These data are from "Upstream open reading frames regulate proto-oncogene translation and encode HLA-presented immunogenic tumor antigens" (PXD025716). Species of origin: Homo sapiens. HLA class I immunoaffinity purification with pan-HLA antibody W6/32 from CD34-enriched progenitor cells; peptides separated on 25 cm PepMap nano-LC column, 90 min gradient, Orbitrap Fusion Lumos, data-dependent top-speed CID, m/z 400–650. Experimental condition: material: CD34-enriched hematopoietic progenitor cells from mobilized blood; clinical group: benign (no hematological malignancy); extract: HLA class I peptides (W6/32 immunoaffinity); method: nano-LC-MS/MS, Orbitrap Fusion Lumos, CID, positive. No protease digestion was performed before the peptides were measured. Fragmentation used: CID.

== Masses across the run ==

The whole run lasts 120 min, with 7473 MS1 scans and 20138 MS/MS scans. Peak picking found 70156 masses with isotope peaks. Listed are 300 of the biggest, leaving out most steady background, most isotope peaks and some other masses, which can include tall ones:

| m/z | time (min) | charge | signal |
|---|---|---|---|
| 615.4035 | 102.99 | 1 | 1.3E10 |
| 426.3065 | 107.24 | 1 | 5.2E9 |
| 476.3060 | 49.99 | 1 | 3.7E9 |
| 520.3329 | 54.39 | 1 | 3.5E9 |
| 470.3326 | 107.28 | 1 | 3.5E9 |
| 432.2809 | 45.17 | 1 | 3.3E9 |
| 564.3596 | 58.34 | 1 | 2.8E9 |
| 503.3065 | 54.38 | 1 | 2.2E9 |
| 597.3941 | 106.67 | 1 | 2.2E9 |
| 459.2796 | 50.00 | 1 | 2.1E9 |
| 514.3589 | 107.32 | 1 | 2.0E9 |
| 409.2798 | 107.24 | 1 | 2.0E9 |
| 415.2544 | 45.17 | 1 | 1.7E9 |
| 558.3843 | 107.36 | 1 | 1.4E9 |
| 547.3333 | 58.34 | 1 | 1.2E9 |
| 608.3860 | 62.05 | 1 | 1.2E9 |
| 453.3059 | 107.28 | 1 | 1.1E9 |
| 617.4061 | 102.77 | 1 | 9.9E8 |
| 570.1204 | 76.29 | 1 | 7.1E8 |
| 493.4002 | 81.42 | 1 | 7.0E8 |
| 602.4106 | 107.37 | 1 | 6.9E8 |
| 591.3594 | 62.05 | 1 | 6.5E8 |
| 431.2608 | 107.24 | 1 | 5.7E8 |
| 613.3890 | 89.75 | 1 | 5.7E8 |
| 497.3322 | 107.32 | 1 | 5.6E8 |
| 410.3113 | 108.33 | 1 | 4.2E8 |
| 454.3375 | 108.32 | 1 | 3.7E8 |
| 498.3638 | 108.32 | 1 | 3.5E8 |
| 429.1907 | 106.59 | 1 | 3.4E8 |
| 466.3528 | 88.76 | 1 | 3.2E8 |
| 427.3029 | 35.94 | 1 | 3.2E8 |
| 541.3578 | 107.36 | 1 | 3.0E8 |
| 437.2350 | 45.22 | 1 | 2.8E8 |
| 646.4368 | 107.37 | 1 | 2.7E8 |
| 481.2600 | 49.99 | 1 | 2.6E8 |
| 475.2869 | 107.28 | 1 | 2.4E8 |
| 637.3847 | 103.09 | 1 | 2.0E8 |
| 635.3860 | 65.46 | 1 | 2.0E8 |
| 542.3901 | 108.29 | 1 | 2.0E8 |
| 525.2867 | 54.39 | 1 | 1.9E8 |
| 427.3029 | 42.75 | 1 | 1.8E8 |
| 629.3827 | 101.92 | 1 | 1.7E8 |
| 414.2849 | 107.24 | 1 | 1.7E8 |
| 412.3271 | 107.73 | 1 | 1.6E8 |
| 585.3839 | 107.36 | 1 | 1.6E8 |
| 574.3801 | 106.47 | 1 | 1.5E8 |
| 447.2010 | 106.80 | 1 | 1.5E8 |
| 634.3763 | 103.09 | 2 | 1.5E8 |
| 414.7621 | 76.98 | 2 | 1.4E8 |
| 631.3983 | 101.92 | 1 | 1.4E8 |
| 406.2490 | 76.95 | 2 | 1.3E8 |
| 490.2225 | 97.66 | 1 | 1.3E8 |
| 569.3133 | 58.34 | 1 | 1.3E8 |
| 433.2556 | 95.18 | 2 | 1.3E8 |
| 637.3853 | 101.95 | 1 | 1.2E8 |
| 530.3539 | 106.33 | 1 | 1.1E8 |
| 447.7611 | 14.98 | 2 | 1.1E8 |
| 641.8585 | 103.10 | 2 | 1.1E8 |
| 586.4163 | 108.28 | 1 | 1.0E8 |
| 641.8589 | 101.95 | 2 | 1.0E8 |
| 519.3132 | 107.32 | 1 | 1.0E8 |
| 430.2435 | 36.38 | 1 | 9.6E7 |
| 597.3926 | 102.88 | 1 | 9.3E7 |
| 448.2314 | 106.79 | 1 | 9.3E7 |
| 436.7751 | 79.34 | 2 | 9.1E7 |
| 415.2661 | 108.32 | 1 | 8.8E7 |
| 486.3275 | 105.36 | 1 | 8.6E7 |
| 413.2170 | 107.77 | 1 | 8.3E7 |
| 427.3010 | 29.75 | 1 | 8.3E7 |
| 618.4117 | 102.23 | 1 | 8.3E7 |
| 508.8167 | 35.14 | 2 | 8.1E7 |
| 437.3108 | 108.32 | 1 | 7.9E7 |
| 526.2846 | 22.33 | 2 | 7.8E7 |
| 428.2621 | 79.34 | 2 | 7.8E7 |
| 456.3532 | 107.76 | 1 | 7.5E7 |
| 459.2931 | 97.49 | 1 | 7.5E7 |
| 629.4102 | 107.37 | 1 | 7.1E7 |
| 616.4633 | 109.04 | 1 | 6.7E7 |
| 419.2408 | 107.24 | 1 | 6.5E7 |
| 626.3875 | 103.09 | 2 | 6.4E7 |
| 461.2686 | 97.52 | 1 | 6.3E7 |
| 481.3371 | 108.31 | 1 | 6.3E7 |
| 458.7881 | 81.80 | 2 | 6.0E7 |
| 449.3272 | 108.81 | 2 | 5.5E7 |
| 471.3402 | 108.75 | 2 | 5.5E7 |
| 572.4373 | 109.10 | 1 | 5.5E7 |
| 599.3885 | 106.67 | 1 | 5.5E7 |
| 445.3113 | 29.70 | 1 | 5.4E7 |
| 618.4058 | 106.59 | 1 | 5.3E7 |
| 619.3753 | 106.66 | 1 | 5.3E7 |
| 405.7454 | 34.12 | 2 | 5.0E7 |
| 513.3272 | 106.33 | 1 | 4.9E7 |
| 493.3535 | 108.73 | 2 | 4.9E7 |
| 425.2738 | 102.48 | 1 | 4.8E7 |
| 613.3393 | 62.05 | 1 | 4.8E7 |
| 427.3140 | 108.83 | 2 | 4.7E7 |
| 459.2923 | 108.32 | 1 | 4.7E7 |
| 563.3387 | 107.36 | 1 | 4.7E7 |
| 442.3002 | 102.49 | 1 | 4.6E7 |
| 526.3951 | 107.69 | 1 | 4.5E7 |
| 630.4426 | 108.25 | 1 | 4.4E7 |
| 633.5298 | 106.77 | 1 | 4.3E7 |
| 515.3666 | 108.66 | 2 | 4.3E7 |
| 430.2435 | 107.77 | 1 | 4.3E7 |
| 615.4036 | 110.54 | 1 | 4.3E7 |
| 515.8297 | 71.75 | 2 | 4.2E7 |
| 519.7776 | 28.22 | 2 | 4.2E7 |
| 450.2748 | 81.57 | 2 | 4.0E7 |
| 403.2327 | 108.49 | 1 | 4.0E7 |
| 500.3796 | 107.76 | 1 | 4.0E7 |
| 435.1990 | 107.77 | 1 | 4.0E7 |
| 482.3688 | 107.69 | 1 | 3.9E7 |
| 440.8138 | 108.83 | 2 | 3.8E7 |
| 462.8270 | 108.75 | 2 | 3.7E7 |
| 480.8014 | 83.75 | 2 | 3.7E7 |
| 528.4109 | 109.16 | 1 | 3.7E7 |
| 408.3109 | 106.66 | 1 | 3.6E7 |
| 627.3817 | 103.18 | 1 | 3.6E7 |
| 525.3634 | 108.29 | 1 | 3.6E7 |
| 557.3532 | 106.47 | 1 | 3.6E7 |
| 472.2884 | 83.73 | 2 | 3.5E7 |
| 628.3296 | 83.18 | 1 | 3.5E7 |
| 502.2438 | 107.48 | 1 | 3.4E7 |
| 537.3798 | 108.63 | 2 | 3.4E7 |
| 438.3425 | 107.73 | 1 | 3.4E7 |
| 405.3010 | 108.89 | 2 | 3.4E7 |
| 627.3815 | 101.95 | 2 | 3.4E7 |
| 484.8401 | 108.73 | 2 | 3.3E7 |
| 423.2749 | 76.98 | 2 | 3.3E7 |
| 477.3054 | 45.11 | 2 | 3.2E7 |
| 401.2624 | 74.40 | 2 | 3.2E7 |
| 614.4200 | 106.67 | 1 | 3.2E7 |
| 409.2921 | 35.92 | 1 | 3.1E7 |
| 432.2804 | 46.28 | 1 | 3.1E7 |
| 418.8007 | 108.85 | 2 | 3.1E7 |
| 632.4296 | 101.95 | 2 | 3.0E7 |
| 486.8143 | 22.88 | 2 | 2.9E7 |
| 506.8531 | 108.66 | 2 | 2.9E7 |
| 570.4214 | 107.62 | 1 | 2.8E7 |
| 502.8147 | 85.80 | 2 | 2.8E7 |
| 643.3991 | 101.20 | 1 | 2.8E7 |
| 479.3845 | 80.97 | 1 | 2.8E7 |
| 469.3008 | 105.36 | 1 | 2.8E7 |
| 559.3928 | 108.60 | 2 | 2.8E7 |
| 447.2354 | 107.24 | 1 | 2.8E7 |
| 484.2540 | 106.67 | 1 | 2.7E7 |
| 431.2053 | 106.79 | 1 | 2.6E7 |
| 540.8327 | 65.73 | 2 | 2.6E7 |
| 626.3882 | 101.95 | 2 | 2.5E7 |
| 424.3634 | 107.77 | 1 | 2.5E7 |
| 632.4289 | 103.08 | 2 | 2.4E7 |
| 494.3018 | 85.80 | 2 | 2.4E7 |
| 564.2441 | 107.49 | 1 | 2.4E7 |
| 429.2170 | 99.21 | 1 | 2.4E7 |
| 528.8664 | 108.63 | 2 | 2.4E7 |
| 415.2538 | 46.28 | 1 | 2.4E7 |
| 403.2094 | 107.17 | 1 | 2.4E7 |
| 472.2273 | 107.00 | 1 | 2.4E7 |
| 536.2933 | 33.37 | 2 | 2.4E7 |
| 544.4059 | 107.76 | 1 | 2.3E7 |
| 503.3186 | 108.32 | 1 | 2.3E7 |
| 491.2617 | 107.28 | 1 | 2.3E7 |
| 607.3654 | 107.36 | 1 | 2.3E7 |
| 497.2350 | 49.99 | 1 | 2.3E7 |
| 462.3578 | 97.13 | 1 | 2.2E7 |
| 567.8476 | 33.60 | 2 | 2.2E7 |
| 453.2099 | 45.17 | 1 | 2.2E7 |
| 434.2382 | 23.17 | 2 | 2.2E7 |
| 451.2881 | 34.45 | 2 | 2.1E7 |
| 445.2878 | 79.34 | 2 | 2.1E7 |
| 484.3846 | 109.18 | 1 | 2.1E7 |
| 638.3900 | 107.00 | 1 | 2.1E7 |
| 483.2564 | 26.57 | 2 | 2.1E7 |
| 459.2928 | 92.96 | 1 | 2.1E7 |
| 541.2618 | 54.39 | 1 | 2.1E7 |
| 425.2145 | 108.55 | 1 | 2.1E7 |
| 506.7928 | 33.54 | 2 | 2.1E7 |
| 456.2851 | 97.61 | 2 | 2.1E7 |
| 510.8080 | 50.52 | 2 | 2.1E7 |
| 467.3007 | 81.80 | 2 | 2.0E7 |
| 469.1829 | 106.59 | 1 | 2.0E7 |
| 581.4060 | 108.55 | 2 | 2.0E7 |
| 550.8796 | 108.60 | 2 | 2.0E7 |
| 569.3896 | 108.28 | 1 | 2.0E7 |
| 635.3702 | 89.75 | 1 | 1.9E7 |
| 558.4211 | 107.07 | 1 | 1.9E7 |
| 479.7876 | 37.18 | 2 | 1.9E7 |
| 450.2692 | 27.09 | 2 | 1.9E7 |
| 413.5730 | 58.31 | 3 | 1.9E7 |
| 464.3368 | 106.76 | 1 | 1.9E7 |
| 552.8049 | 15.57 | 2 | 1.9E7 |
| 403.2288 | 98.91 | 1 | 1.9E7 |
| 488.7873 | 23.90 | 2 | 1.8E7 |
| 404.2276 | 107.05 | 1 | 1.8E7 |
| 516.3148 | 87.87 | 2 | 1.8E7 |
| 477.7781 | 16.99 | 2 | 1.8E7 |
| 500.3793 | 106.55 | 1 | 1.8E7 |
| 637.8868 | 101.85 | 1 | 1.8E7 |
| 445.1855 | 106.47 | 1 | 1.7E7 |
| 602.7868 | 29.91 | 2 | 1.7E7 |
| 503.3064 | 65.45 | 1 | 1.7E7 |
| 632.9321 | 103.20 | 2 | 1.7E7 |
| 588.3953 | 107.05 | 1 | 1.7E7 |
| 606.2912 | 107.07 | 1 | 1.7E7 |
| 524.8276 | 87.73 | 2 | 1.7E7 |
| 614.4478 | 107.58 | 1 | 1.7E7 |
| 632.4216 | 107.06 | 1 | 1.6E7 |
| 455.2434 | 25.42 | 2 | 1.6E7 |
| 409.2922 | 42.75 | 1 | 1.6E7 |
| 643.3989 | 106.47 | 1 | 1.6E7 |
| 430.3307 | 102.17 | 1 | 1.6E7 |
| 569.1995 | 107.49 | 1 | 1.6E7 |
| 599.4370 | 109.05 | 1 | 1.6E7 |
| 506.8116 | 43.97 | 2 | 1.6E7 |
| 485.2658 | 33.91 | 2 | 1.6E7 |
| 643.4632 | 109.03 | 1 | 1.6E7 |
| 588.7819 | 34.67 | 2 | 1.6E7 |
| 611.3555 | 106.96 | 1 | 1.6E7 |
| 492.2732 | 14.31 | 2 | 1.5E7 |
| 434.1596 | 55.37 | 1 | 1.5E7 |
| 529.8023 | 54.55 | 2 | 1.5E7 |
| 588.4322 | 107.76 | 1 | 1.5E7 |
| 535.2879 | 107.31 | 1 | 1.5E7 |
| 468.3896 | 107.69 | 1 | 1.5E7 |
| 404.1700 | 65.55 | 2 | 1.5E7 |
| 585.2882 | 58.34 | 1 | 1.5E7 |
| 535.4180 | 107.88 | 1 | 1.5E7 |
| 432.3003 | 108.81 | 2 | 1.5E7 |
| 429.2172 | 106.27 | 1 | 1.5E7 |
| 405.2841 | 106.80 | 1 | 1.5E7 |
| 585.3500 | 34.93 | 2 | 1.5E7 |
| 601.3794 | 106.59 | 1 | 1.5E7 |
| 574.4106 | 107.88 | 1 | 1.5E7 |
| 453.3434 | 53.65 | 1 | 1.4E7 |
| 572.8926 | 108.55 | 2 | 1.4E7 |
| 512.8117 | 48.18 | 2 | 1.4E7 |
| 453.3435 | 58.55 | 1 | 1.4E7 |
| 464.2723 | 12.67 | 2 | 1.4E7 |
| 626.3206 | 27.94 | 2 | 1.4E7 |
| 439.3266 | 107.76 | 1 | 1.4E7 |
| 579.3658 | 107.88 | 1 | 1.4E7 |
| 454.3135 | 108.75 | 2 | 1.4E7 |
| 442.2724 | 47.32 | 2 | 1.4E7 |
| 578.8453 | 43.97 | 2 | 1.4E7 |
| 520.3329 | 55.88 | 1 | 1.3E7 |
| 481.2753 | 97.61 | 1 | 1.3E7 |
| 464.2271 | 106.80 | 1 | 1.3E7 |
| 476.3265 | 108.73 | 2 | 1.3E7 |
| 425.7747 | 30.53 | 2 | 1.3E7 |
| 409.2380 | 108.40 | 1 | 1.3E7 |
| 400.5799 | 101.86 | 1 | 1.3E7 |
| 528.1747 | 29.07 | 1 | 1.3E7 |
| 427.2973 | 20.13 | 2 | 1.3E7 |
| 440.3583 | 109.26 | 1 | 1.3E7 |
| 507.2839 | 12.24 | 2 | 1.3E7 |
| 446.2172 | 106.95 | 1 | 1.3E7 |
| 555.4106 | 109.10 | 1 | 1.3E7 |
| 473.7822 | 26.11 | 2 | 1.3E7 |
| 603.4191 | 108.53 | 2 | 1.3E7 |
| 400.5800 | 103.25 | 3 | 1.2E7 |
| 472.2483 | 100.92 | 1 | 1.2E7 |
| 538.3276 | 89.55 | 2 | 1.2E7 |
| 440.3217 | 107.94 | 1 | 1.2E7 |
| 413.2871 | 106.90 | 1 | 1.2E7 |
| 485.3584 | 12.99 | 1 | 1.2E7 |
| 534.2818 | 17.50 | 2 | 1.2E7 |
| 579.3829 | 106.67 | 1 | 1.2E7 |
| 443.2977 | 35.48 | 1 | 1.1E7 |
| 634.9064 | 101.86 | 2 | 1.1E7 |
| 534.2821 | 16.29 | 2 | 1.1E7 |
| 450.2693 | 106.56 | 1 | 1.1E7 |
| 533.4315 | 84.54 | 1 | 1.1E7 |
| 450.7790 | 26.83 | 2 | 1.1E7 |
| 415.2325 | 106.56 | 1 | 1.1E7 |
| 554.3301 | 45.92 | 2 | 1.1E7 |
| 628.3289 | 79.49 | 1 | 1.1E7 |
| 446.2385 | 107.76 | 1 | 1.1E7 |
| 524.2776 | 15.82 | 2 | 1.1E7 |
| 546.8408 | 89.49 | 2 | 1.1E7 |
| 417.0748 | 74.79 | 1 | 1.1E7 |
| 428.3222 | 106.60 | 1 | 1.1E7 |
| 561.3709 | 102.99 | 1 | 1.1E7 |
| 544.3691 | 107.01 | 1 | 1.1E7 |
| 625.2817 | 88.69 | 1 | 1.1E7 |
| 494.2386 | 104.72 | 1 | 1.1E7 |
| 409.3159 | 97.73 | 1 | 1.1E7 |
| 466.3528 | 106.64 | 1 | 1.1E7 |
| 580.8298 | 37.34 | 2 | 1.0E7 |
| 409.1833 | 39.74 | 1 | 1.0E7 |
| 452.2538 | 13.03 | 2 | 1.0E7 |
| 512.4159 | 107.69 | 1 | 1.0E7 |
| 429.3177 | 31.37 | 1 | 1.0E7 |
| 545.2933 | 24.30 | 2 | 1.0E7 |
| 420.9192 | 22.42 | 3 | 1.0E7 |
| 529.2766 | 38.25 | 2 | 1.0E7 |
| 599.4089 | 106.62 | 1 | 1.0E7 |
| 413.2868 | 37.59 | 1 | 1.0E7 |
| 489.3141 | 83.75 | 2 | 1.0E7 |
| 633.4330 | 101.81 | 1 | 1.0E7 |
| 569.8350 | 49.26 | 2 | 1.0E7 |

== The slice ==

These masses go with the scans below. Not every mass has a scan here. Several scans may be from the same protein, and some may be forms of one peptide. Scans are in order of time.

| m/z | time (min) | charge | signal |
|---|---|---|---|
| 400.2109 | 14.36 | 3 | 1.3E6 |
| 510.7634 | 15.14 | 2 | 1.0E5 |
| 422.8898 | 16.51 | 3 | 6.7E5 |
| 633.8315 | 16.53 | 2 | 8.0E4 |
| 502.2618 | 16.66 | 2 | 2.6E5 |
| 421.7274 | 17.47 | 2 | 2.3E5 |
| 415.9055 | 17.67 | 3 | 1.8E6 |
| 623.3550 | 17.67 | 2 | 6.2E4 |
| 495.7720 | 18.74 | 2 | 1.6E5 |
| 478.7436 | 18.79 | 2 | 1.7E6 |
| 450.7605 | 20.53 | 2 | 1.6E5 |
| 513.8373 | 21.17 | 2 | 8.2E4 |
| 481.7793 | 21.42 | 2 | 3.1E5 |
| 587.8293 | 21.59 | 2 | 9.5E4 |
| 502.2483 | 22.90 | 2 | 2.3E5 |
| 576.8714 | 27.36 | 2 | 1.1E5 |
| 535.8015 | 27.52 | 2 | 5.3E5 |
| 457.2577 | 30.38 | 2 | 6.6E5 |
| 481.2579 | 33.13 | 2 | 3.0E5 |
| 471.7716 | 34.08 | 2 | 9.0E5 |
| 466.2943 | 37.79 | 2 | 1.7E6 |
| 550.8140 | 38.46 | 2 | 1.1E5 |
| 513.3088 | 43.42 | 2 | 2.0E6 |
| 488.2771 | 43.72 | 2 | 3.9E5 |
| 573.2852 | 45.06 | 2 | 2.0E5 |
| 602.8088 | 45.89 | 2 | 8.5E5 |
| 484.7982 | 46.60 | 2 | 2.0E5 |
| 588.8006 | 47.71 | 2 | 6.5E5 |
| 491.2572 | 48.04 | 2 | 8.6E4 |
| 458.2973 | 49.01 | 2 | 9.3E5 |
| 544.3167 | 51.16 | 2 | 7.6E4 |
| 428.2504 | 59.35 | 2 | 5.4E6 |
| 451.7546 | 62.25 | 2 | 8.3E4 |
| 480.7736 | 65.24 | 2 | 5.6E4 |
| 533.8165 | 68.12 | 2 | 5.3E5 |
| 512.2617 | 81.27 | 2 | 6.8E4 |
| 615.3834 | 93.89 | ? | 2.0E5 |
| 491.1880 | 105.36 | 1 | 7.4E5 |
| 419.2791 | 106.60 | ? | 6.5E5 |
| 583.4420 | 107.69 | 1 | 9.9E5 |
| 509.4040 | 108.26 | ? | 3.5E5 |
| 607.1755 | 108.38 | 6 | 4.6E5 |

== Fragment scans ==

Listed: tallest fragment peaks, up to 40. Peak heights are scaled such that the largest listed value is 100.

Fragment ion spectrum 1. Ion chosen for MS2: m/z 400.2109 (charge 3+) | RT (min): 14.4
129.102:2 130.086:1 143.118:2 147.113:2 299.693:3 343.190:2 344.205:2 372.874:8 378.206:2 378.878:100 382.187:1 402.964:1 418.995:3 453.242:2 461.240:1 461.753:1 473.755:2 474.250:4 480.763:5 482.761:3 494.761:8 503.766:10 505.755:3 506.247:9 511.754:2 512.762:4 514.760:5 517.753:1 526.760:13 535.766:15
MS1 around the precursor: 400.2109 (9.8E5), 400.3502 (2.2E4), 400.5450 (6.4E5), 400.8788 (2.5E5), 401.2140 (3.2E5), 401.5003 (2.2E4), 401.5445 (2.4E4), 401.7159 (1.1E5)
Ranked matches:
* AVFRGRM(+15.99)SMK: about even, 50%
* AVFRGRMSM(+15.99)K: less likely, 35%
Protein: Tubulin beta chain (TUBB, P07437) (or a close relative)
Peak assignments (first sequence):
y1-H2O	129.10
y1-NH3	130.09
a2	143.12
y1	147.11
b6 2+	344.21
precursor-CH4SO 3+	378.88
b8 2+	461.24
y8-CH4SO 2+	482.76
y8-H2O 2+	505.76
y8-NH3 2+	506.25
y8 2+	514.76
b9-H2O 2+	517.75
b9 2+	526.76

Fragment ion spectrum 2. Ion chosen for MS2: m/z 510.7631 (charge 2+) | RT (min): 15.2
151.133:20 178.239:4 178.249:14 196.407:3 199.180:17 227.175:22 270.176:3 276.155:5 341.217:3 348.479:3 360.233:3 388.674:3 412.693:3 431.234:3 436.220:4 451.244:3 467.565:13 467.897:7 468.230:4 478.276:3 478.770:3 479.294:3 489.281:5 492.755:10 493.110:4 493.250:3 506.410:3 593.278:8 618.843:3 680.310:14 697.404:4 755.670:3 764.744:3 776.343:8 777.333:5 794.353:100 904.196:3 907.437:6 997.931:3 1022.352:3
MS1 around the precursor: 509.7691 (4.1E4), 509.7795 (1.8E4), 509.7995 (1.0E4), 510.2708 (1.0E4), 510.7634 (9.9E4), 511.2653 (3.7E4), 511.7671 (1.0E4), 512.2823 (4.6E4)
Ranked matches:
* ILNSSTEEK: almost certain, 99%
Protein: Erbin (ERBIN, Q96RT1)
Peak assignments:
a2	199.18
b2	227.18
y2	276.16
b3	341.22
y7-H2O 2+	388.67
y5	593.28
y6	680.31
y7-H2O	776.34
y7-NH3	777.33
y7	794.35
y8	907.44

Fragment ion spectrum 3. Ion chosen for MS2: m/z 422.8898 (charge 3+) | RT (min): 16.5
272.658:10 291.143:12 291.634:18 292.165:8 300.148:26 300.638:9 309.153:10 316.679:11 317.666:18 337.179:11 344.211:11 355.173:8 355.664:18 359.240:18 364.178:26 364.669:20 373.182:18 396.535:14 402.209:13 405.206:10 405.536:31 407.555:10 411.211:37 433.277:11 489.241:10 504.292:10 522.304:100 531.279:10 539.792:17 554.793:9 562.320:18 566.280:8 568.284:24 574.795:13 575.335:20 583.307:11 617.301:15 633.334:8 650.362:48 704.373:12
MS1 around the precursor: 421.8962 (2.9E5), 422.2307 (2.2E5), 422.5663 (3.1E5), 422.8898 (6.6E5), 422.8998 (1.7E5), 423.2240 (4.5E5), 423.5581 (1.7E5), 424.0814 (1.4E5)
Ranked matches:
* TSRGSQQYRAL: almost certain, 99%
Protein: Tubulin beta chain (TUBB, P07437) (or a close relative)
Peak assignments:
b6-H2O 2+	300.15
b6-NH3 2+	300.64
b6 2+	309.15
y3	359.24
b7-H2O 2+	364.18
b7-NH3 2+	364.67
b7 2+	373.18
b4	402.21
b5	489.24
y4-H2O	504.29
y4	522.30
y9-NH3 2+	531.28
y9 2+	539.79
b10 2+	568.28
y10-NH3 2+	574.80
y10 2+	583.31
b6	617.30
y5-NH3	633.33
y5	650.36

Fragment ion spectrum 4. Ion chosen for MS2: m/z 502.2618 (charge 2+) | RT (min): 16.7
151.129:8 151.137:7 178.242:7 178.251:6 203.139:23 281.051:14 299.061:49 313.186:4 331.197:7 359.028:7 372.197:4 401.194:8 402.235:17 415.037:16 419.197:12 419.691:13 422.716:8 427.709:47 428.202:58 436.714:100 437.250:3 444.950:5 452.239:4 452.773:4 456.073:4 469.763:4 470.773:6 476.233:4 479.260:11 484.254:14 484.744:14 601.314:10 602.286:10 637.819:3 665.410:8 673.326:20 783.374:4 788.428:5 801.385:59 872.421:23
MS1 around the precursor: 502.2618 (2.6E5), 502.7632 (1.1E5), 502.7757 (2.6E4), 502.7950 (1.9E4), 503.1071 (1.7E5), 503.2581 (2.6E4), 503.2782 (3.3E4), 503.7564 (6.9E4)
Ranked matches:
* NTRETAQAI: almost certain, 99%
Protein: Large ribosomal subunit protein uL22 (RPL17, P18621)
Peak assignments:
y2	203.14
y3-H2O	313.19
y3	331.20
b3	372.20
b7 2+	401.19
y4	402.24
b8-H2O 2+	427.71
b8-NH3 2+	428.20
b8 2+	436.71
b5	602.29
b6	673.33
b7-H2O	783.37
y7	788.43
b7	801.39
b8	872.42

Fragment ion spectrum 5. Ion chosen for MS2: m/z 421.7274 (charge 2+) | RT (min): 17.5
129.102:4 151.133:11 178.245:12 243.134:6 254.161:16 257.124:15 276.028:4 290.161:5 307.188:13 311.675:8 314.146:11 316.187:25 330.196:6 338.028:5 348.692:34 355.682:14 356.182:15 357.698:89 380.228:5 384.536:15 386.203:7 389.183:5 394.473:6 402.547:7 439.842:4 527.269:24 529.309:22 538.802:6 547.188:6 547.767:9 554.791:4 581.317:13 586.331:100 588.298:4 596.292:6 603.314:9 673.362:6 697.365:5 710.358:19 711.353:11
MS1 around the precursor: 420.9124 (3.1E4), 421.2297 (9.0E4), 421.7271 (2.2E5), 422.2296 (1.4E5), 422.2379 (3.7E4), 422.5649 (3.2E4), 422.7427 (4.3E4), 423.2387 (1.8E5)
Ranked matches:
* GAQGGRPSL: almost certain, 99%
Protein: Chromobox protein homolog 8 (CBX8, Q9HC52)
Peak assignments:
internal RP	254.16
b3	257.12
b4	314.15
y3	316.19
y7-H2O 2+	348.69
b8 2+	356.18
y7 2+	357.70
b6	527.27
y5	529.31
y6	586.33
y7-NH3	697.37
b8	711.35

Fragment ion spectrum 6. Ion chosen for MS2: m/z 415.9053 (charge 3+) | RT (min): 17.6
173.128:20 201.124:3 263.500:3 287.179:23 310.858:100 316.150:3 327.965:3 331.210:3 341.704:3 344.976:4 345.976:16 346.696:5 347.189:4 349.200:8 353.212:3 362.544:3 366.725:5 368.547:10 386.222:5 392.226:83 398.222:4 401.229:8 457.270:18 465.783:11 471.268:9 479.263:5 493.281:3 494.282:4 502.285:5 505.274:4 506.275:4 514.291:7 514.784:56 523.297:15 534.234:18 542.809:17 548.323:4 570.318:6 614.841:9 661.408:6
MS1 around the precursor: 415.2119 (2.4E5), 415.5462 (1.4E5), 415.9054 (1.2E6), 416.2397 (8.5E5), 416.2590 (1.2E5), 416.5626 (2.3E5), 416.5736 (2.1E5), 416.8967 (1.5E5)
Ranked matches:
* SIDLRRTRSAA: highly likely, 90%
Protein: PML-RARA-regulated adapter molecule 1 (PRAM1, Q96QH2)
Peak assignments:
a2	173.13
b2	201.12
y8 3+	310.86
b3	316.15
y9 3+	349.20
y8-NH3 2+	457.27
y8 2+	465.78
y5	505.27
y9-H2O 2+	514.29
y9-NH3 2+	514.78
y9 2+	523.30
b10-NH3 2+	570.32

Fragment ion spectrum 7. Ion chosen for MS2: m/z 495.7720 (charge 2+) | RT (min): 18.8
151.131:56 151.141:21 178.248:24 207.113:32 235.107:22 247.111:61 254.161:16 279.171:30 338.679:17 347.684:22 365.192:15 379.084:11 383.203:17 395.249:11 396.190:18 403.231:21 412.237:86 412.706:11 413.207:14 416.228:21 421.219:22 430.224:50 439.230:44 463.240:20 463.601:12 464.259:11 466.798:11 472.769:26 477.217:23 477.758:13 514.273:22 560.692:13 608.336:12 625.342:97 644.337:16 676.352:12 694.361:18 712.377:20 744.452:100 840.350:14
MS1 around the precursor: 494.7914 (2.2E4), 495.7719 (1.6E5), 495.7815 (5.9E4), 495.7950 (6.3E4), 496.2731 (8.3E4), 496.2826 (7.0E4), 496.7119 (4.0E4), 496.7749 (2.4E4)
Ranked matches:
* RPENKSFL: almost certain, 99%
Protein: Deoxynucleoside triphosphate triphosphohydrolase SAMHD1 (SAMHD1, Q9Y3Z3)
Peak assignments:
b2	254.16
y2	279.17
b6-H2O 2+	347.68
b3-H2O	365.19
b3	383.20
b7-H2O 2+	421.22
b7 2+	430.22
y5	608.34
b5	625.34
b6-H2O	694.36
b6	712.38

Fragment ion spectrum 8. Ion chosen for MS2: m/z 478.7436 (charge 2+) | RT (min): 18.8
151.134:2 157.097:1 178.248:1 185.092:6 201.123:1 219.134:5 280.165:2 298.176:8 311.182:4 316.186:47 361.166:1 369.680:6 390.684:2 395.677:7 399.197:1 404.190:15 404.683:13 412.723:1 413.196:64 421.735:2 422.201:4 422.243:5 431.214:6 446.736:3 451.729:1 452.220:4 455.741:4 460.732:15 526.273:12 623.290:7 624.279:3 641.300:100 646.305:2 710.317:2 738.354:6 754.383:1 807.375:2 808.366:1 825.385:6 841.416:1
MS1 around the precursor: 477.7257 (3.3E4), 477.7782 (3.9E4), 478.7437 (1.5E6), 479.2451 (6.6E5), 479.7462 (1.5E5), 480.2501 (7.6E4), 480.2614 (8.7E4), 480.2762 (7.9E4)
Ranked matches:
* GPRSQDPSL: almost certain, 99%
Protein: Apoptosis-stimulating of p53 protein 2 (TP53BP2, Q13625)
Peak assignments:
internal PS-CO	157.10
internal PS	185.09
y2-H2O	201.12
y2	219.13
y3-H2O	298.18
b3	311.18
y3	316.19
b7-NH3 2+	361.17
b7 2+	369.68
b8-H2O 2+	404.19
b8-NH3 2+	404.68
b8 2+	413.20
y4	431.21
b5	526.27
b6-H2O	623.29
b6-NH3	624.28
b6	641.30
y6	646.31
b7	738.35
b8-H2O	807.38
b8-NH3	808.37
b8	825.39

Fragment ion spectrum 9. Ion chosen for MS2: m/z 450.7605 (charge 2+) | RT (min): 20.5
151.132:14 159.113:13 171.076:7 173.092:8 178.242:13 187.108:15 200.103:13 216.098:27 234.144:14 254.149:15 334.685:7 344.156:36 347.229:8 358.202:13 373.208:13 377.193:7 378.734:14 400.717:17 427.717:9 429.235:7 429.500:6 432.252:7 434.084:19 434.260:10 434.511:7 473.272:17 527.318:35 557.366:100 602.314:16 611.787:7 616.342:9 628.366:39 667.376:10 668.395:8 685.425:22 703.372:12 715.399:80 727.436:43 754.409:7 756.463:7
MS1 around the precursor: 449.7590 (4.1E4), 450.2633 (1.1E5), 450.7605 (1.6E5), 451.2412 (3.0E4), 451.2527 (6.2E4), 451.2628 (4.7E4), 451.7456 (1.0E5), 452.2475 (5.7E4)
Ranked matches:
* SGAQPILSK: almost certain, 99%
Protein: Perilipin-3 (PLIN3, O60664)
Peak assignments:
b3	216.10
y2	234.14
b4	344.16
y3	347.23
y7 2+	378.73
y5	557.37
b7	667.38
y6-NH3	668.40
y6	685.43
b8	754.41
y7	756.46

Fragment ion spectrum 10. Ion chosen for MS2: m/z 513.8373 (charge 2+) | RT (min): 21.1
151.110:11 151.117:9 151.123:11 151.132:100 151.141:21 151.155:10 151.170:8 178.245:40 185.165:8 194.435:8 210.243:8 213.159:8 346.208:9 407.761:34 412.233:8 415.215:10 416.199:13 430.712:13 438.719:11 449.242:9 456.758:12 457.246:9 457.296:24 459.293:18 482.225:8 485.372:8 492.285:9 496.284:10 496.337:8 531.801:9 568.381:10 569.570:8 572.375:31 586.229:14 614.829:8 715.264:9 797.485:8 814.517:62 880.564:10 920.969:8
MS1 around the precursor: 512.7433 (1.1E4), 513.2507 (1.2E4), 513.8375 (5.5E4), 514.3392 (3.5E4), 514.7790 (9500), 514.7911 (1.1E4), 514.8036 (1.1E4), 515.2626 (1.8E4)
Ranked matches:
* IVNKLIAQK: almost certain, 99%
Protein: E3 UFM1-protein ligase 1 (UFL1, O94874)
Peak assignments:
a2	185.17
b2	213.16
y3	346.21
y7 2+	407.76
y8 2+	457.30
y4	459.29
b5	568.38
y5	572.38
y7-NH3	797.49
y7	814.52
b8	880.56

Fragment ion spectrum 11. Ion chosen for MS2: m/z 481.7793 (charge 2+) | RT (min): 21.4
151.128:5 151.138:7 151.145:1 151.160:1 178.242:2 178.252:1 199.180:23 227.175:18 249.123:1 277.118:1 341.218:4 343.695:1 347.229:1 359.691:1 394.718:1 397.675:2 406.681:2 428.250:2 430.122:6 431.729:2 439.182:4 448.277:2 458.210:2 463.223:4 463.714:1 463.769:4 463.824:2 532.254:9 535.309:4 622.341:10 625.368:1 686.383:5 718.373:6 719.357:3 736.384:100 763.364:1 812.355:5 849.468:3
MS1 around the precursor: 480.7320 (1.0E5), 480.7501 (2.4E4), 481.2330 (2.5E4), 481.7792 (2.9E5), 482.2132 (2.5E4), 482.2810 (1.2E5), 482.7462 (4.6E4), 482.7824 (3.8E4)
Ranked matches:
* IINSSTSIK: almost certain, 99%
Protein: Histone-lysine N-methyltransferase SETDB2 (SETDB2, Q96T68)
Peak assignments:
a2	199.18
b2	227.18
b3	341.22
y3	347.23
y7-H2O 2+	359.69
b4	428.25
y4	448.28
y5	535.31
y6	622.34
y7-H2O	718.37
y7-NH3	719.36
y7	736.38
y8	849.47

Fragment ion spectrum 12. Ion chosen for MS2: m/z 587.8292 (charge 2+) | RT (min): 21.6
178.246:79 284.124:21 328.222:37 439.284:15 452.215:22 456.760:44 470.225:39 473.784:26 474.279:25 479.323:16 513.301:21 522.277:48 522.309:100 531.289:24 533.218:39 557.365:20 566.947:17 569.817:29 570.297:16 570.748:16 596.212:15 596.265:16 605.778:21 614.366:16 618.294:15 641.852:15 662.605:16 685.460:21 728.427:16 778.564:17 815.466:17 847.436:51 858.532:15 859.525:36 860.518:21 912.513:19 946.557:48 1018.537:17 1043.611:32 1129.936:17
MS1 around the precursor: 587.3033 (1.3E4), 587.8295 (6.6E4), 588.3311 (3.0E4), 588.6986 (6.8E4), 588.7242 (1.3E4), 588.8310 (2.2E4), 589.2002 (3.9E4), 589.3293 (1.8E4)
Ranked matches:
* MPSSSKTKPVL: almost certain, 99%
Protein: Mediator of RNA polymerase II transcription subunit 12 (MED12, Q93074)
Peak assignments:
y3	328.22
y9 2+	473.78
y10-H2O 2+	513.30
b10 2+	522.28
y10 2+	522.31
y5	557.37
b6	618.29
y6	685.46
b8	847.44
y8	859.53
y9	946.56
y10	1043.61

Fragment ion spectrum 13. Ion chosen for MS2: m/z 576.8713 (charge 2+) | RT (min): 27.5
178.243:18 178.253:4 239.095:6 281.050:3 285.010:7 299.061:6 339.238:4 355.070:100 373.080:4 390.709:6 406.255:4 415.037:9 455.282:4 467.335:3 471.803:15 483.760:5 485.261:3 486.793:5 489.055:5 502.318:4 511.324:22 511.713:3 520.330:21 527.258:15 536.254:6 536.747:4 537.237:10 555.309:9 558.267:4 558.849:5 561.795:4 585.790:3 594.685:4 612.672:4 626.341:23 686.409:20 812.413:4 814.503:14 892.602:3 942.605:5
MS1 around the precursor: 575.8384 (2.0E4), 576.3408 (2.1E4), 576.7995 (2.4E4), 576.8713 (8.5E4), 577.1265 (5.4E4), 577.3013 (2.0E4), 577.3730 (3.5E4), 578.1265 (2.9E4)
Ranked matches:
* LPKKPSKLEL: almost certain, 99%
Protein: PML-RARA-regulated adapter molecule 1 (PRAM1, Q96QH2)
Peak assignments:
b3	339.24
b4	467.34
y8 2+	471.80
y4	502.32
b9 2+	511.32
y9 2+	520.33
y6	686.41
y7	814.50
b8	892.60
y8	942.61

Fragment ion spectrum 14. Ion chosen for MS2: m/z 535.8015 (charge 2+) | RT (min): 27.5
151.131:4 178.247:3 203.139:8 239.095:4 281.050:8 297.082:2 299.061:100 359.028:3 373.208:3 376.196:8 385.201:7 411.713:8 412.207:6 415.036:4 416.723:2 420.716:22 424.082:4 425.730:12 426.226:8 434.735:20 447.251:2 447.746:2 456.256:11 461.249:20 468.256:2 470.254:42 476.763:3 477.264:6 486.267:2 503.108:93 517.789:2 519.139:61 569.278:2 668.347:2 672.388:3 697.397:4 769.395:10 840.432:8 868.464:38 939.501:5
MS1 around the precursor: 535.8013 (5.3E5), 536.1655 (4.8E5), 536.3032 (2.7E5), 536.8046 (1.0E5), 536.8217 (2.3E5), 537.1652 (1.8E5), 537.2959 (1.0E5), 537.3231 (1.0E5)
Ranked matches:
* VPRGSGNTVAI: almost certain, 99%
Protein: Uridine-cytidine kinase-like 1 (UCKL1, Q9NWZ5)
Peak assignments:
y2	203.14
b8-H2O 2+	376.20
b8 2+	385.20
b9-H2O 2+	425.73
b9-NH3 2+	426.23
b9 2+	434.74
b10-H2O 2+	461.25
b10 2+	470.25
y10-H2O 2+	477.26
y10 2+	486.27
internal PRGSGN	569.28
b7	668.35
b8	769.40
b9	868.46
b10	939.50

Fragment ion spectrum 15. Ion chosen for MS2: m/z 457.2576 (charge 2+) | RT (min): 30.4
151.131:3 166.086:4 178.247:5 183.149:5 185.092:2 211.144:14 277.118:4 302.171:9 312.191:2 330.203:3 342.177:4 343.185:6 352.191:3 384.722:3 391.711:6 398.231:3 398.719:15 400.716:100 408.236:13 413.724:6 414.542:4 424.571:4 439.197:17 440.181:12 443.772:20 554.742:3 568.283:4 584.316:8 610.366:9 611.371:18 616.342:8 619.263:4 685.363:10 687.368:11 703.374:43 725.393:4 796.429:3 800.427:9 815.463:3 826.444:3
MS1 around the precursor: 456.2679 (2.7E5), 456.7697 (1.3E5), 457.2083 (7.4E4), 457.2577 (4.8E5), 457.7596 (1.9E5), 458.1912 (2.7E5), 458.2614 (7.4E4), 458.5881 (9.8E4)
Ranked matches:
* LPSGDRVAV: almost certain, 99%
Protein: E3 ubiquitin-protein ligase TRIM56 (TRIM56, Q9BRZ2)
Peak assignments:
a2	183.15
internal PS	185.09
b2	211.14
y7-H2O 2+	343.19
y7 2+	352.19
y8-H2O 2+	391.71
b8 2+	398.72
y8 2+	400.72
y6	616.34
y7-H2O	685.36
y7	703.37
b7	725.39
b8	796.43
y8	800.43

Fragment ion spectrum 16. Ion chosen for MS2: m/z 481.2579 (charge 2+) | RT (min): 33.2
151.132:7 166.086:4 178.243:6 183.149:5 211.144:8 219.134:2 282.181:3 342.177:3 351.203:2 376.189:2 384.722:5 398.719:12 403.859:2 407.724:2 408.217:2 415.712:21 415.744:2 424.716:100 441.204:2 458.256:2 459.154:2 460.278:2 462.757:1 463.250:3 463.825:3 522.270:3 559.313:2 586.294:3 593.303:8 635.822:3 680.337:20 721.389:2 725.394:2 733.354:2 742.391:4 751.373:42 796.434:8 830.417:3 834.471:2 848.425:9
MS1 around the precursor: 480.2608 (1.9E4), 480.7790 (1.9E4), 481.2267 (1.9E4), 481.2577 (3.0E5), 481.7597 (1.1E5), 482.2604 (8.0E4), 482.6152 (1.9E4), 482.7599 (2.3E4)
Ranked matches:
* LPASAREAF: almost certain, 99%
Protein: Carbohydrate sulfotransferase 12 (CHST12, Q9NRB3)
Peak assignments:
y1	166.09
a2	183.15
b2	211.14
b3	282.18
b4-H2O	351.20
y7 2+	376.19
b8 2+	398.72
y8-H2O 2+	415.71
y8 2+	424.72
y4	522.27
y5	593.30
y6	680.34
b7	725.39
y7	751.37
b8	796.43
y8-H2O	830.42
y8	848.43

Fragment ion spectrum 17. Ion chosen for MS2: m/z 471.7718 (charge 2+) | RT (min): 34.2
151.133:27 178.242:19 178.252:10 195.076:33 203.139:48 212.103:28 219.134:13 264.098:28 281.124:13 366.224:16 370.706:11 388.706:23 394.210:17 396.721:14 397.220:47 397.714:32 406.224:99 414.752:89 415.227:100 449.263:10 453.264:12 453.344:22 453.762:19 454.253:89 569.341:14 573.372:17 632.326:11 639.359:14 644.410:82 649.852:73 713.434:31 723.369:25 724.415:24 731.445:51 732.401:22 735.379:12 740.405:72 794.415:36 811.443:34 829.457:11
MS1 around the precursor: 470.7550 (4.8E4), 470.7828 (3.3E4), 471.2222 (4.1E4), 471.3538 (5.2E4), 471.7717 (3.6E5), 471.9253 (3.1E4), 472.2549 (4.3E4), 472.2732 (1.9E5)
Ranked matches:
* NPSARLTAL: almost certain, 98%
Protein: Activin receptor type-1 (ACVR1, Q04771) (or a close relative)
Peak assignments:
b2-NH3	195.08
y2	203.14
b2	212.10
b3-H2O	281.12
y7 2+	366.22
b7 2+	370.71
b8-H2O 2+	397.22
b8-NH3 2+	397.71
b8 2+	406.22
y8 2+	414.75
y5	573.37
b6	639.36
y6	644.41
y7-H2O	713.43
y7	731.45
b7	740.41
b8-NH3	794.42
b8	811.44

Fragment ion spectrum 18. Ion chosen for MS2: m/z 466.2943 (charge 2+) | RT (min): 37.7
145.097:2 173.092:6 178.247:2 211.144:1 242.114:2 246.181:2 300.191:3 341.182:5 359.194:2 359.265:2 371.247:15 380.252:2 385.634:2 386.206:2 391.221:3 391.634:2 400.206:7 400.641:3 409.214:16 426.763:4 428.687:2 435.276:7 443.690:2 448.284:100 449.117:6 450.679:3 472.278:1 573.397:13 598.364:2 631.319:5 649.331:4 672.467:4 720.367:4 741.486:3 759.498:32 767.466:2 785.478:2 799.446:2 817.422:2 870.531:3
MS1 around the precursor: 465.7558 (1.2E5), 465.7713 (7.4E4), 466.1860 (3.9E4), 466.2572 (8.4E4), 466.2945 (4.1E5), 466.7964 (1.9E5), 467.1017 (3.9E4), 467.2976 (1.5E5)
Ranked matches:
* ATSVITIVK: almost certain, 99%
Protein: Transcription factor MafG (MAFG, O15525)
Peak assignments:
a2	145.10
b2	173.09
b3-H2O	242.11
y2	246.18
internal SVI	300.19
b4-H2O	341.18
b4	359.19
y3	359.27
y7-H2O 2+	371.25
y7 2+	380.25
b5	472.28
y5	573.40
y6	672.47
y7-H2O	741.49
y7	759.50
b8-H2O	767.47
b8	785.48

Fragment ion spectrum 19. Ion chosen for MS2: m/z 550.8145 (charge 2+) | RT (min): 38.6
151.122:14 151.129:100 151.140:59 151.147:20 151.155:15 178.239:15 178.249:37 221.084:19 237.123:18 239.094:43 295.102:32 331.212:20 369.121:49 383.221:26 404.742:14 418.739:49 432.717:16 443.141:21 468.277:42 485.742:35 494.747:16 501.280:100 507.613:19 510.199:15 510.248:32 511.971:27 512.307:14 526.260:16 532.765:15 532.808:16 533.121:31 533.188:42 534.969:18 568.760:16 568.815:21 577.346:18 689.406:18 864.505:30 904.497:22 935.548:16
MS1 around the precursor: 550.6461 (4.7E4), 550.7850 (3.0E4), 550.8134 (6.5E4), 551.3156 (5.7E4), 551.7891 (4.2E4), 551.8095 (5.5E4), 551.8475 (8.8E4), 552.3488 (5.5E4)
Ranked matches:
* VPAQQRALAF: almost certain, 99%
Protein: Rhophilin-1 (RHPN1, Q8TCX5)
Peak assignments:
y2	237.12
b9 2+	468.28
y9 2+	501.28
y5	577.35
b8	864.51
y8	904.50
b9	935.55

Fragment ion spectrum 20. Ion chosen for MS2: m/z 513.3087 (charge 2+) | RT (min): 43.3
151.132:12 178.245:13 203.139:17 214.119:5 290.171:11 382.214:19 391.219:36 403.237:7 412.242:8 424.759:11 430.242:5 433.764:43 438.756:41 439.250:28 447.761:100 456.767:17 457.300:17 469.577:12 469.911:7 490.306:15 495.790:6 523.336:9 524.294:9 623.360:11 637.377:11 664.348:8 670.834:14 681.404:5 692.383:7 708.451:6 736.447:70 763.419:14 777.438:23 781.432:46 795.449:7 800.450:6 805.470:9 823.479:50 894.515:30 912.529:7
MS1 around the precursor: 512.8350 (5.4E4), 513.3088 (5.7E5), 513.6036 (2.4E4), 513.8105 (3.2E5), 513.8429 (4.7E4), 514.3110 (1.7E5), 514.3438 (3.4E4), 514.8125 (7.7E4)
Ranked matches:
* IPRGVNVSAL: almost certain, 99%
Protein: V-type proton ATPase catalytic subunit A (ATP6V1A, P38606)
Peak assignments:
y2	203.14
internal VN	214.12
y3	290.17
b8-H2O 2+	403.24
b8 2+	412.24
b9-H2O 2+	438.76
b9-NH3 2+	439.25
b9 2+	447.76
y9 2+	456.77
b5	523.34
internal PRGVN	524.29
internal PRGVNV	623.36
b6	637.38
a7	708.45
b7	736.45
b8-H2O	805.47
b8	823.48
b9	894.52
y9	912.53

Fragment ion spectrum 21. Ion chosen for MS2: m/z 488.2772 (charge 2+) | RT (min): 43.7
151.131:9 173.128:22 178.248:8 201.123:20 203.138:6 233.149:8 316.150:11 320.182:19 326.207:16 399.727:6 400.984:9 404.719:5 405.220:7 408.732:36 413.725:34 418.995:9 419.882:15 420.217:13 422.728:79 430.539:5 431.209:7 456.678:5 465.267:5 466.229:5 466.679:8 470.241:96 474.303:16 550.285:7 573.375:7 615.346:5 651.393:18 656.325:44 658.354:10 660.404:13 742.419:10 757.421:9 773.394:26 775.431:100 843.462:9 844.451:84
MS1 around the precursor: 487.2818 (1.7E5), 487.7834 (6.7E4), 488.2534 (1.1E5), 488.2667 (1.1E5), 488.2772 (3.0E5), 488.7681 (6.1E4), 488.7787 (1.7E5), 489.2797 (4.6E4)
Ranked matches:
* SIDSVRSVL: almost certain, 99%
Protein: MAGUK p55 subfamily member 7 (MPP7, Q5T2T1)
Peak assignments:
a2	173.13
b2	201.12
b3	316.15
b8-H2O 2+	413.73
b8 2+	422.73
y4	474.30
y5	573.38
b6	658.35
y6	660.40
y7-H2O	757.42
y7	775.43
b8	844.45

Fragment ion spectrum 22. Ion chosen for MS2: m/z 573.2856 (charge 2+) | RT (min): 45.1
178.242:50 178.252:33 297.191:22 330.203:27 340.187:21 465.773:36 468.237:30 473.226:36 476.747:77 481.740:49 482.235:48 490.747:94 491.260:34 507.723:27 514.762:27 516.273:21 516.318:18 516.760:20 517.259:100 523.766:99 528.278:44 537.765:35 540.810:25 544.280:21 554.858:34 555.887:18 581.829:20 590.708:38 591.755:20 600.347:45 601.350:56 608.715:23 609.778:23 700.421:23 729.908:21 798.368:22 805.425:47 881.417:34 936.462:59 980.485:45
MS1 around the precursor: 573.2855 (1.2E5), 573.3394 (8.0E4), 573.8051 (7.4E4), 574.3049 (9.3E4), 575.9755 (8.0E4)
Ranked matches:
* APKYGSYNVF: highly likely, 90%
Protein: Mannosyl-oligosaccharide glucosidase (MOGS, Q13724)
Peak assignments:
b3	297.19
b9-H2O 2+	481.74
b9-NH3 2+	482.24
b9 2+	490.75
y9 2+	537.77
b8	881.42
b9	980.49

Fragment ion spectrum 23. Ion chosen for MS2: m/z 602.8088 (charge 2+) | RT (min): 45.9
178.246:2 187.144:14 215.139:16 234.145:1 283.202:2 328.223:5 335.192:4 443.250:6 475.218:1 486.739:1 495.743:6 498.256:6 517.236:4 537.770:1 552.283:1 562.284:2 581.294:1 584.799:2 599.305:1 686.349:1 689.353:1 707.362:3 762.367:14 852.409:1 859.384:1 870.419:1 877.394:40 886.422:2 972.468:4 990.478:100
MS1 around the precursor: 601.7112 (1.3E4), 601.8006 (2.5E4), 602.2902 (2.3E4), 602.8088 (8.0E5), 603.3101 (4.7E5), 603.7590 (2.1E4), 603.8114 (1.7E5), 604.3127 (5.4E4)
Ranked matches:
* TLLDYTYTSK: almost certain, 99%
Protein: Kelch-like protein 6 (KLHL6, Q8WZ60)
Peak assignments:
a2	187.14
b2	215.14
y2	234.15
b3	328.22
y3	335.19
b4	443.25
y8-H2O 2+	486.74
y8 2+	495.74
y4	498.26
y9 2+	552.28
y5-H2O	581.29
y5	599.31
b6-H2O	689.35
b6	707.36
y6	762.37
b7-H2O	852.41
y7-H2O	859.38
b7	870.42
y7	877.39
y8-H2O	972.47
y8	990.48

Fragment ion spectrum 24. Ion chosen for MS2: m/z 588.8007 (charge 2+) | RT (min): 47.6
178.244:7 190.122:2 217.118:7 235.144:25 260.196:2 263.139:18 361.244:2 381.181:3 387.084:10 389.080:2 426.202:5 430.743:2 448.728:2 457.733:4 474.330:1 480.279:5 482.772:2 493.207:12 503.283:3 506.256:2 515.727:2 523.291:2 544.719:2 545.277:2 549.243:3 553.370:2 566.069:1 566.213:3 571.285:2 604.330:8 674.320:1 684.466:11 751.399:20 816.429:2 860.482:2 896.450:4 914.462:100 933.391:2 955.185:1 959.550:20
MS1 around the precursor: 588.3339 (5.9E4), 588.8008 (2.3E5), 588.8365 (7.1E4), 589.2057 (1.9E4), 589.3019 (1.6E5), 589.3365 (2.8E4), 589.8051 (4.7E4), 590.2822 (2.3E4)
Ranked matches:
* YVYFTNELK: almost certain, 99%
Protein: Tumor necrosis factor ligand superfamily member 10 (TNFSF10, P50591)
Peak assignments:
a2	235.14
y2	260.20
b2	263.14
b3	426.20
y7-H2O 2+	448.73
y7 2+	457.73
y4	503.28
y5	604.33
b5	674.32
y6	751.40
y7-H2O	896.45
y7	914.46

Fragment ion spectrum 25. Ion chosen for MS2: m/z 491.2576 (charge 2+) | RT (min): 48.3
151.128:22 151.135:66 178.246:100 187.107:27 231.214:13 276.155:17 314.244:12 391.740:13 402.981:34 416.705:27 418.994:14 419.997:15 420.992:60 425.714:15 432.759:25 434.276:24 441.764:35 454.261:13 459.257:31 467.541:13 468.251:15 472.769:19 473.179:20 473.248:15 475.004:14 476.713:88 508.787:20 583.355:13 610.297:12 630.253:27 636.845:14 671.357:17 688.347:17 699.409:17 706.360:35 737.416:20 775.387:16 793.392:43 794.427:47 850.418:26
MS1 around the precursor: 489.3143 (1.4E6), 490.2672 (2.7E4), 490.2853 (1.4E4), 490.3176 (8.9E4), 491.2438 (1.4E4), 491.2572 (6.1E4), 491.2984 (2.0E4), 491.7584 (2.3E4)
Ranked matches:
* M(+15.99)PKFSVSGL: almost certain, 98%
Protein: Neuroblast differentiation-associated protein AHNAK (AHNAK, Q09666)
Peak assignments:
y3	276.16
b8-H2O 2+	416.71
b8 2+	425.71
precursor-CH4SO 2+	459.26
b6-H2O	688.35
b6	706.36
y7	737.42
b7-H2O	775.39
b7	793.39
b8	850.42

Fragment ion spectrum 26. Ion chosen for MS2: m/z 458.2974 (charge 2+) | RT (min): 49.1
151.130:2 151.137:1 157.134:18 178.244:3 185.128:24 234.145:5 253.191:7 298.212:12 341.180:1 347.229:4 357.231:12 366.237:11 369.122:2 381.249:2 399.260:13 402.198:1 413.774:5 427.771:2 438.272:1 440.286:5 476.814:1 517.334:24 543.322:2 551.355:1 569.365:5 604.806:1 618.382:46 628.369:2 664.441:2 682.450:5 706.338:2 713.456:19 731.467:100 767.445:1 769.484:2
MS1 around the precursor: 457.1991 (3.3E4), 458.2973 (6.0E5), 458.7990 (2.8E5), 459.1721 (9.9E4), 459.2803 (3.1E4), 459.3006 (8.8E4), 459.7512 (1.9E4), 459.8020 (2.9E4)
Ranked matches:
* ALLTGIISK: almost certain, 99%
Protein: Nuclear pore complex protein Nup205 (NUP205, Q92621)
Peak assignments:
a2	157.13
b2	185.13
y2	234.15
b3	298.21
y3	347.23
y7-H2O 2+	357.23
y7 2+	366.24
b4-H2O	381.25
b4	399.26
y8-H2O 2+	413.77
b5-H2O	438.27
y5	517.33
b6-H2O	551.36
b6	569.37
y6	618.38
b7-H2O	664.44
b7	682.45
y7-H2O	713.46
y7	731.47
b8	769.48

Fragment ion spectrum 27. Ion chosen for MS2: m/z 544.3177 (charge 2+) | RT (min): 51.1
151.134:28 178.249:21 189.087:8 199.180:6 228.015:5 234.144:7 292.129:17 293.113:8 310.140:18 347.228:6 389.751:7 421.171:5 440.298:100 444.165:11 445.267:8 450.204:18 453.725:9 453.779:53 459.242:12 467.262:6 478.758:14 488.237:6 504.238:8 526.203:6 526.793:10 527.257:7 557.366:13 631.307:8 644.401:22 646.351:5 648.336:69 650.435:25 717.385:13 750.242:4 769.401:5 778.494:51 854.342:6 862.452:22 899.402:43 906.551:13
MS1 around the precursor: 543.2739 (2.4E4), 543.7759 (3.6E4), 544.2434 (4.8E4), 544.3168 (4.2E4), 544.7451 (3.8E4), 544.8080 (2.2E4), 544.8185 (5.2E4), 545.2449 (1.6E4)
Ranked matches:
* RLGLPLQQY: highly likely, 95%
Protein: Protein phosphatase Slingshot homolog 3 (SSH3, Q8TE77)
Peak assignments:
y2-H2O	292.13
y2-NH3	293.11
y2	310.14
b7 2+	389.75
y3-NH3	421.17
b4	440.30
b8-NH3 2+	445.27
b8 2+	453.78
internal PLQQ	467.26
y5-NH3	631.31
y5	648.34
b6	650.44
b7	778.49
b8	906.55

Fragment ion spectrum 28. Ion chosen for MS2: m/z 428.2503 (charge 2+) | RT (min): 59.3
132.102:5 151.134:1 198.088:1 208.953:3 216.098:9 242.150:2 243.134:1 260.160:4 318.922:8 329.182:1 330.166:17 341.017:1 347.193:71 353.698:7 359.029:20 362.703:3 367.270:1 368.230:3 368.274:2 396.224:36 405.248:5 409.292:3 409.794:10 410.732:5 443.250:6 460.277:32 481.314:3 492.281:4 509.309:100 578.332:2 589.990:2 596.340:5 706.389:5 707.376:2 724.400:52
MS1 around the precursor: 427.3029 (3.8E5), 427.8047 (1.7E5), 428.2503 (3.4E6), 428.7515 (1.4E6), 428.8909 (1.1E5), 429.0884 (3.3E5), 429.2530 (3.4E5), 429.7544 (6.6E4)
Ranked matches:
* PLANISQI: more likely than not, 70%
* APNIISQL: less likely, 20%
Peak assignments (first sequence):
y1	132.10
internal SQ-H2O	198.09
internal SQ	216.10
y2-H2O	242.15
y2-NH3	243.13
y2	260.16
y3-H2O	329.18
y3-NH3	330.17
y3	347.19
a4	368.23
b4	396.22
y4-NH3	443.25
y4	460.28
a5	481.31
b5-NH3	492.28
b5	509.31
b6-H2O	578.33
b6	596.34
b7-H2O	706.39
b7-NH3	707.38
b7	724.40

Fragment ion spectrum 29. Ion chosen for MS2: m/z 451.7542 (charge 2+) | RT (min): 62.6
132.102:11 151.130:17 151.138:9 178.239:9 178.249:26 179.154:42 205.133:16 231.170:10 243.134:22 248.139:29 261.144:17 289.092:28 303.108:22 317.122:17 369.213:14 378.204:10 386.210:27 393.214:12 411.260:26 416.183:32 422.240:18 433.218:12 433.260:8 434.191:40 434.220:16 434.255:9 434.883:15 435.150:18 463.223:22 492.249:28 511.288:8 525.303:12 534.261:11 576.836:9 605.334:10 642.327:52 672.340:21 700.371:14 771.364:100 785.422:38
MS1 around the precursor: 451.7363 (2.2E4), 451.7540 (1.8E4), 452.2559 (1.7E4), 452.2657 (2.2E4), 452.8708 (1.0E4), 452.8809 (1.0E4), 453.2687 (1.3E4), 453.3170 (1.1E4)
Ranked matches:
* PSILGGM(+15.99)IV: highly likely, 95%
Protein: ATP synthase peripheral stalk subunit OSCP, mitochondrial (ATP5PO, P48047)
Peak assignments:
y2	231.17
y3	378.20
b4	411.26
y5	492.25
b6	525.30
y6	605.33
b7	672.34
b8	785.42
Looks chimeric with: SPALAAMEL [z=2] - y1 132.10, y2 261.14, b4 369.21, y4 463.22, b6 511.29, y5 534.26, b7 642.33

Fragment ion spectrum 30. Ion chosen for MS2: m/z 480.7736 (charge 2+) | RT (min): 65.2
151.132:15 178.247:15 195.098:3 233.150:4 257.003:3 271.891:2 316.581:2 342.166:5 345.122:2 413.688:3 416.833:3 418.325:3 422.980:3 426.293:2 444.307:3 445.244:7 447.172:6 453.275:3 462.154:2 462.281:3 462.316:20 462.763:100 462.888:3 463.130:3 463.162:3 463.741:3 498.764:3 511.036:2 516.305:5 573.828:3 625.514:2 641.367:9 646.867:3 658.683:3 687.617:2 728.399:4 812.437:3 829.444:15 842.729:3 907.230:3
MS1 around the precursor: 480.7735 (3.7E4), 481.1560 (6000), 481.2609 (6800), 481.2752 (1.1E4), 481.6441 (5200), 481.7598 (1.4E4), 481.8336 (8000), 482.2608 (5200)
Ranked matches:
* FPVTPVSTL: almost certain, 99%
Protein: Vacuolar protein sorting-associated protein 51 homolog (VPS51, Q9UID3)
Peak assignments:
y2	233.15
b4	445.24
y5	516.31
b6	641.37
b7	728.40
b8	829.44

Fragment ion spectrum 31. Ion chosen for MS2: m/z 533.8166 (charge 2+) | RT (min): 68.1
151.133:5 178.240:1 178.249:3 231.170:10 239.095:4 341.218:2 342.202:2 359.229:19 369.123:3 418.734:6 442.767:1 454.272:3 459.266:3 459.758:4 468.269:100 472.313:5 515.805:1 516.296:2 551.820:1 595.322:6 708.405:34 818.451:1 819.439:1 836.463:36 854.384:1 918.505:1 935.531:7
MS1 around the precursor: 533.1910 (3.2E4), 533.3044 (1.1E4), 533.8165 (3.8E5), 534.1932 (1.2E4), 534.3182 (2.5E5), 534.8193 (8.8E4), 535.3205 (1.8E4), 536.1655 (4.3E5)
Ranked matches:
* QPQQLLQVL: about even, 50%
* SHKEILQVI: about even, 45%
Protein: Mitochondrial import receptor subunit TOM20 homolog (TOMM20, Q15388), if the peptide is right
Peak assignments (first sequence):
y2	231.17
y3-H2O	341.22
y3-NH3	342.20
y3	359.23
y4	472.31
b5	595.32
b6	708.41
b7-H2O	818.45
b7-NH3	819.44
b7	836.46
b8-NH3	918.51
b8	935.53

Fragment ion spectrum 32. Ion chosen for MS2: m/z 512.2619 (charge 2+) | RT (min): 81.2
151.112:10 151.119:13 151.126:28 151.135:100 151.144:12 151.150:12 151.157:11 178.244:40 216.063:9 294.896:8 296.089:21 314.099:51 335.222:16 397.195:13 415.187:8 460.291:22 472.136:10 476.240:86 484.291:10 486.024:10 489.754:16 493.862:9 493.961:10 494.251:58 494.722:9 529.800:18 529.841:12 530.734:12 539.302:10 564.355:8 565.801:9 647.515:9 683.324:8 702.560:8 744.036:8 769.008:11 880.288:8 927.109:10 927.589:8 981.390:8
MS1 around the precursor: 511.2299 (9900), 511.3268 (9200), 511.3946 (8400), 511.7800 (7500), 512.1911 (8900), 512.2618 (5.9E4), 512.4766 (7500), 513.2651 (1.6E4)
Ranked matches: not identified

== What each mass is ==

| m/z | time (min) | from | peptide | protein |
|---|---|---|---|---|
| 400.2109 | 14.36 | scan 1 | AVFRGRM(+15.99)SMK (site uncertain) | TUBB (or a close relative) |
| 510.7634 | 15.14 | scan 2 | ILNSSTEEK | ERBIN |
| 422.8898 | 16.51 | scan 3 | TSRGSQQYRAL | TUBB (or a close relative) |
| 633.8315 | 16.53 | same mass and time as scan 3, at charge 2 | TSRGSQQYRAL | TUBB (or a close relative) |
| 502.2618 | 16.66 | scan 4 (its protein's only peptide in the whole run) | NTRETAQAI | RPL17 (rests on one peptide) |
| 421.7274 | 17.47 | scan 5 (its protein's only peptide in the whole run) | GAQGGRPSL | CBX8 (rests on one peptide) |
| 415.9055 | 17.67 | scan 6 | SIDLRRTRSAA | PRAM1 |
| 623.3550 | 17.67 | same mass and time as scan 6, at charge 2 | SIDLRRTRSAA | PRAM1 |
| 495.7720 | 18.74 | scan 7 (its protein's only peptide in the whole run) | RPENKSFL | SAMHD1 (rests on one peptide) |
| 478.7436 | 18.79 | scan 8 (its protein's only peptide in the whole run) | GPRSQDPSL | TP53BP2 (rests on one peptide) |
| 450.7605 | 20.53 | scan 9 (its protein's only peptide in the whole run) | SGAQPILSK | PLIN3 (rests on one peptide) |
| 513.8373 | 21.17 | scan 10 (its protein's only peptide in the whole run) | IVNKLIAQK | UFL1 (rests on one peptide) |
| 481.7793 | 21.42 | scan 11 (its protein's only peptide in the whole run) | IINSSTSIK | SETDB2 (rests on one peptide) |
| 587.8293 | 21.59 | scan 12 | MPSSSKTKPVL | MED12 |
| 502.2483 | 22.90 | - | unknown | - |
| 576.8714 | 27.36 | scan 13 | LPKKPSKLEL | PRAM1 |
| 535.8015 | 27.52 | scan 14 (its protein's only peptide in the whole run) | VPRGSGNTVAI | UCKL1 (rests on one peptide) |
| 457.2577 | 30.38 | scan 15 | LPSGDRVAV | TRIM56 |
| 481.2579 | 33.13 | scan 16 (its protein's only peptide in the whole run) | LPASAREAF | CHST12 (rests on one peptide) |
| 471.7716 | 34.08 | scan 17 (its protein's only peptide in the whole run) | NPSARLTAL | ACVR1 (or a close relative) (rests on one peptide) |
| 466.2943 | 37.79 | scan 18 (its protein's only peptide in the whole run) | ATSVITIVK | MAFG (rests on one peptide) |
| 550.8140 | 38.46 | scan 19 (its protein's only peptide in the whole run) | VPAQQRALAF | RHPN1 (rests on one peptide) |
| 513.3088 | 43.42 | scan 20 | IPRGVNVSAL | ATP6V1A |
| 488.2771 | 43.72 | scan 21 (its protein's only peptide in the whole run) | SIDSVRSVL | MPP7 (rests on one peptide) |
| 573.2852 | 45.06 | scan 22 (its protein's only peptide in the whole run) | APKYGSYNVF | MOGS (rests on one peptide) |
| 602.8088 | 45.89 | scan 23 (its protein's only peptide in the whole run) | TLLDYTYTSK | KLHL6 (rests on one peptide) |
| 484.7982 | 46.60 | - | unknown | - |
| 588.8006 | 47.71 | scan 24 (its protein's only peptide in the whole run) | YVYFTNELK | TNFSF10 (rests on one peptide) |
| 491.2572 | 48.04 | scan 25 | M(+15.99)PKFSVSGL | AHNAK |
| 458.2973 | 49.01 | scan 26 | ALLTGIISK | NUP205 |
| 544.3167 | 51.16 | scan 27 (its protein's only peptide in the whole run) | RLGLPLQQY | SSH3 (rests on one peptide) |
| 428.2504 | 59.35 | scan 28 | PLANISQI (uncertain) | - |
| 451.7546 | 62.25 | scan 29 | PSILGGM(+15.99)IV | ATP5PO |
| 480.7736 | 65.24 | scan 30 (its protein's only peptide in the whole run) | FPVTPVSTL | VPS51 (rests on one peptide) |
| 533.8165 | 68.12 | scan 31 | QPQQLLQVL (uncertain) | TOMM20, if the peptide is right |
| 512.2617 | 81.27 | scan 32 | unknown | - |
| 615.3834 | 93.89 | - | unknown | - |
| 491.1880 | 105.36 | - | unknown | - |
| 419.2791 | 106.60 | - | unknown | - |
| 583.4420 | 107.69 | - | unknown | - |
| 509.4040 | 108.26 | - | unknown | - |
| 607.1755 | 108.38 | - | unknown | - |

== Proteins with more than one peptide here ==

- Scans 1 and 3: 2 peptides of Tubulin beta chain (TUBB, P07437). These scans cover residues 274-284 and 315-324 of its 444 residues. Each could also come from a close relative.
- Scans 6 and 13: 2 peptides of PML-RARA-regulated adapter molecule 1 (PRAM1, Q96QH2). These scans cover residues 115-124 and 476-486 of its 670 residues.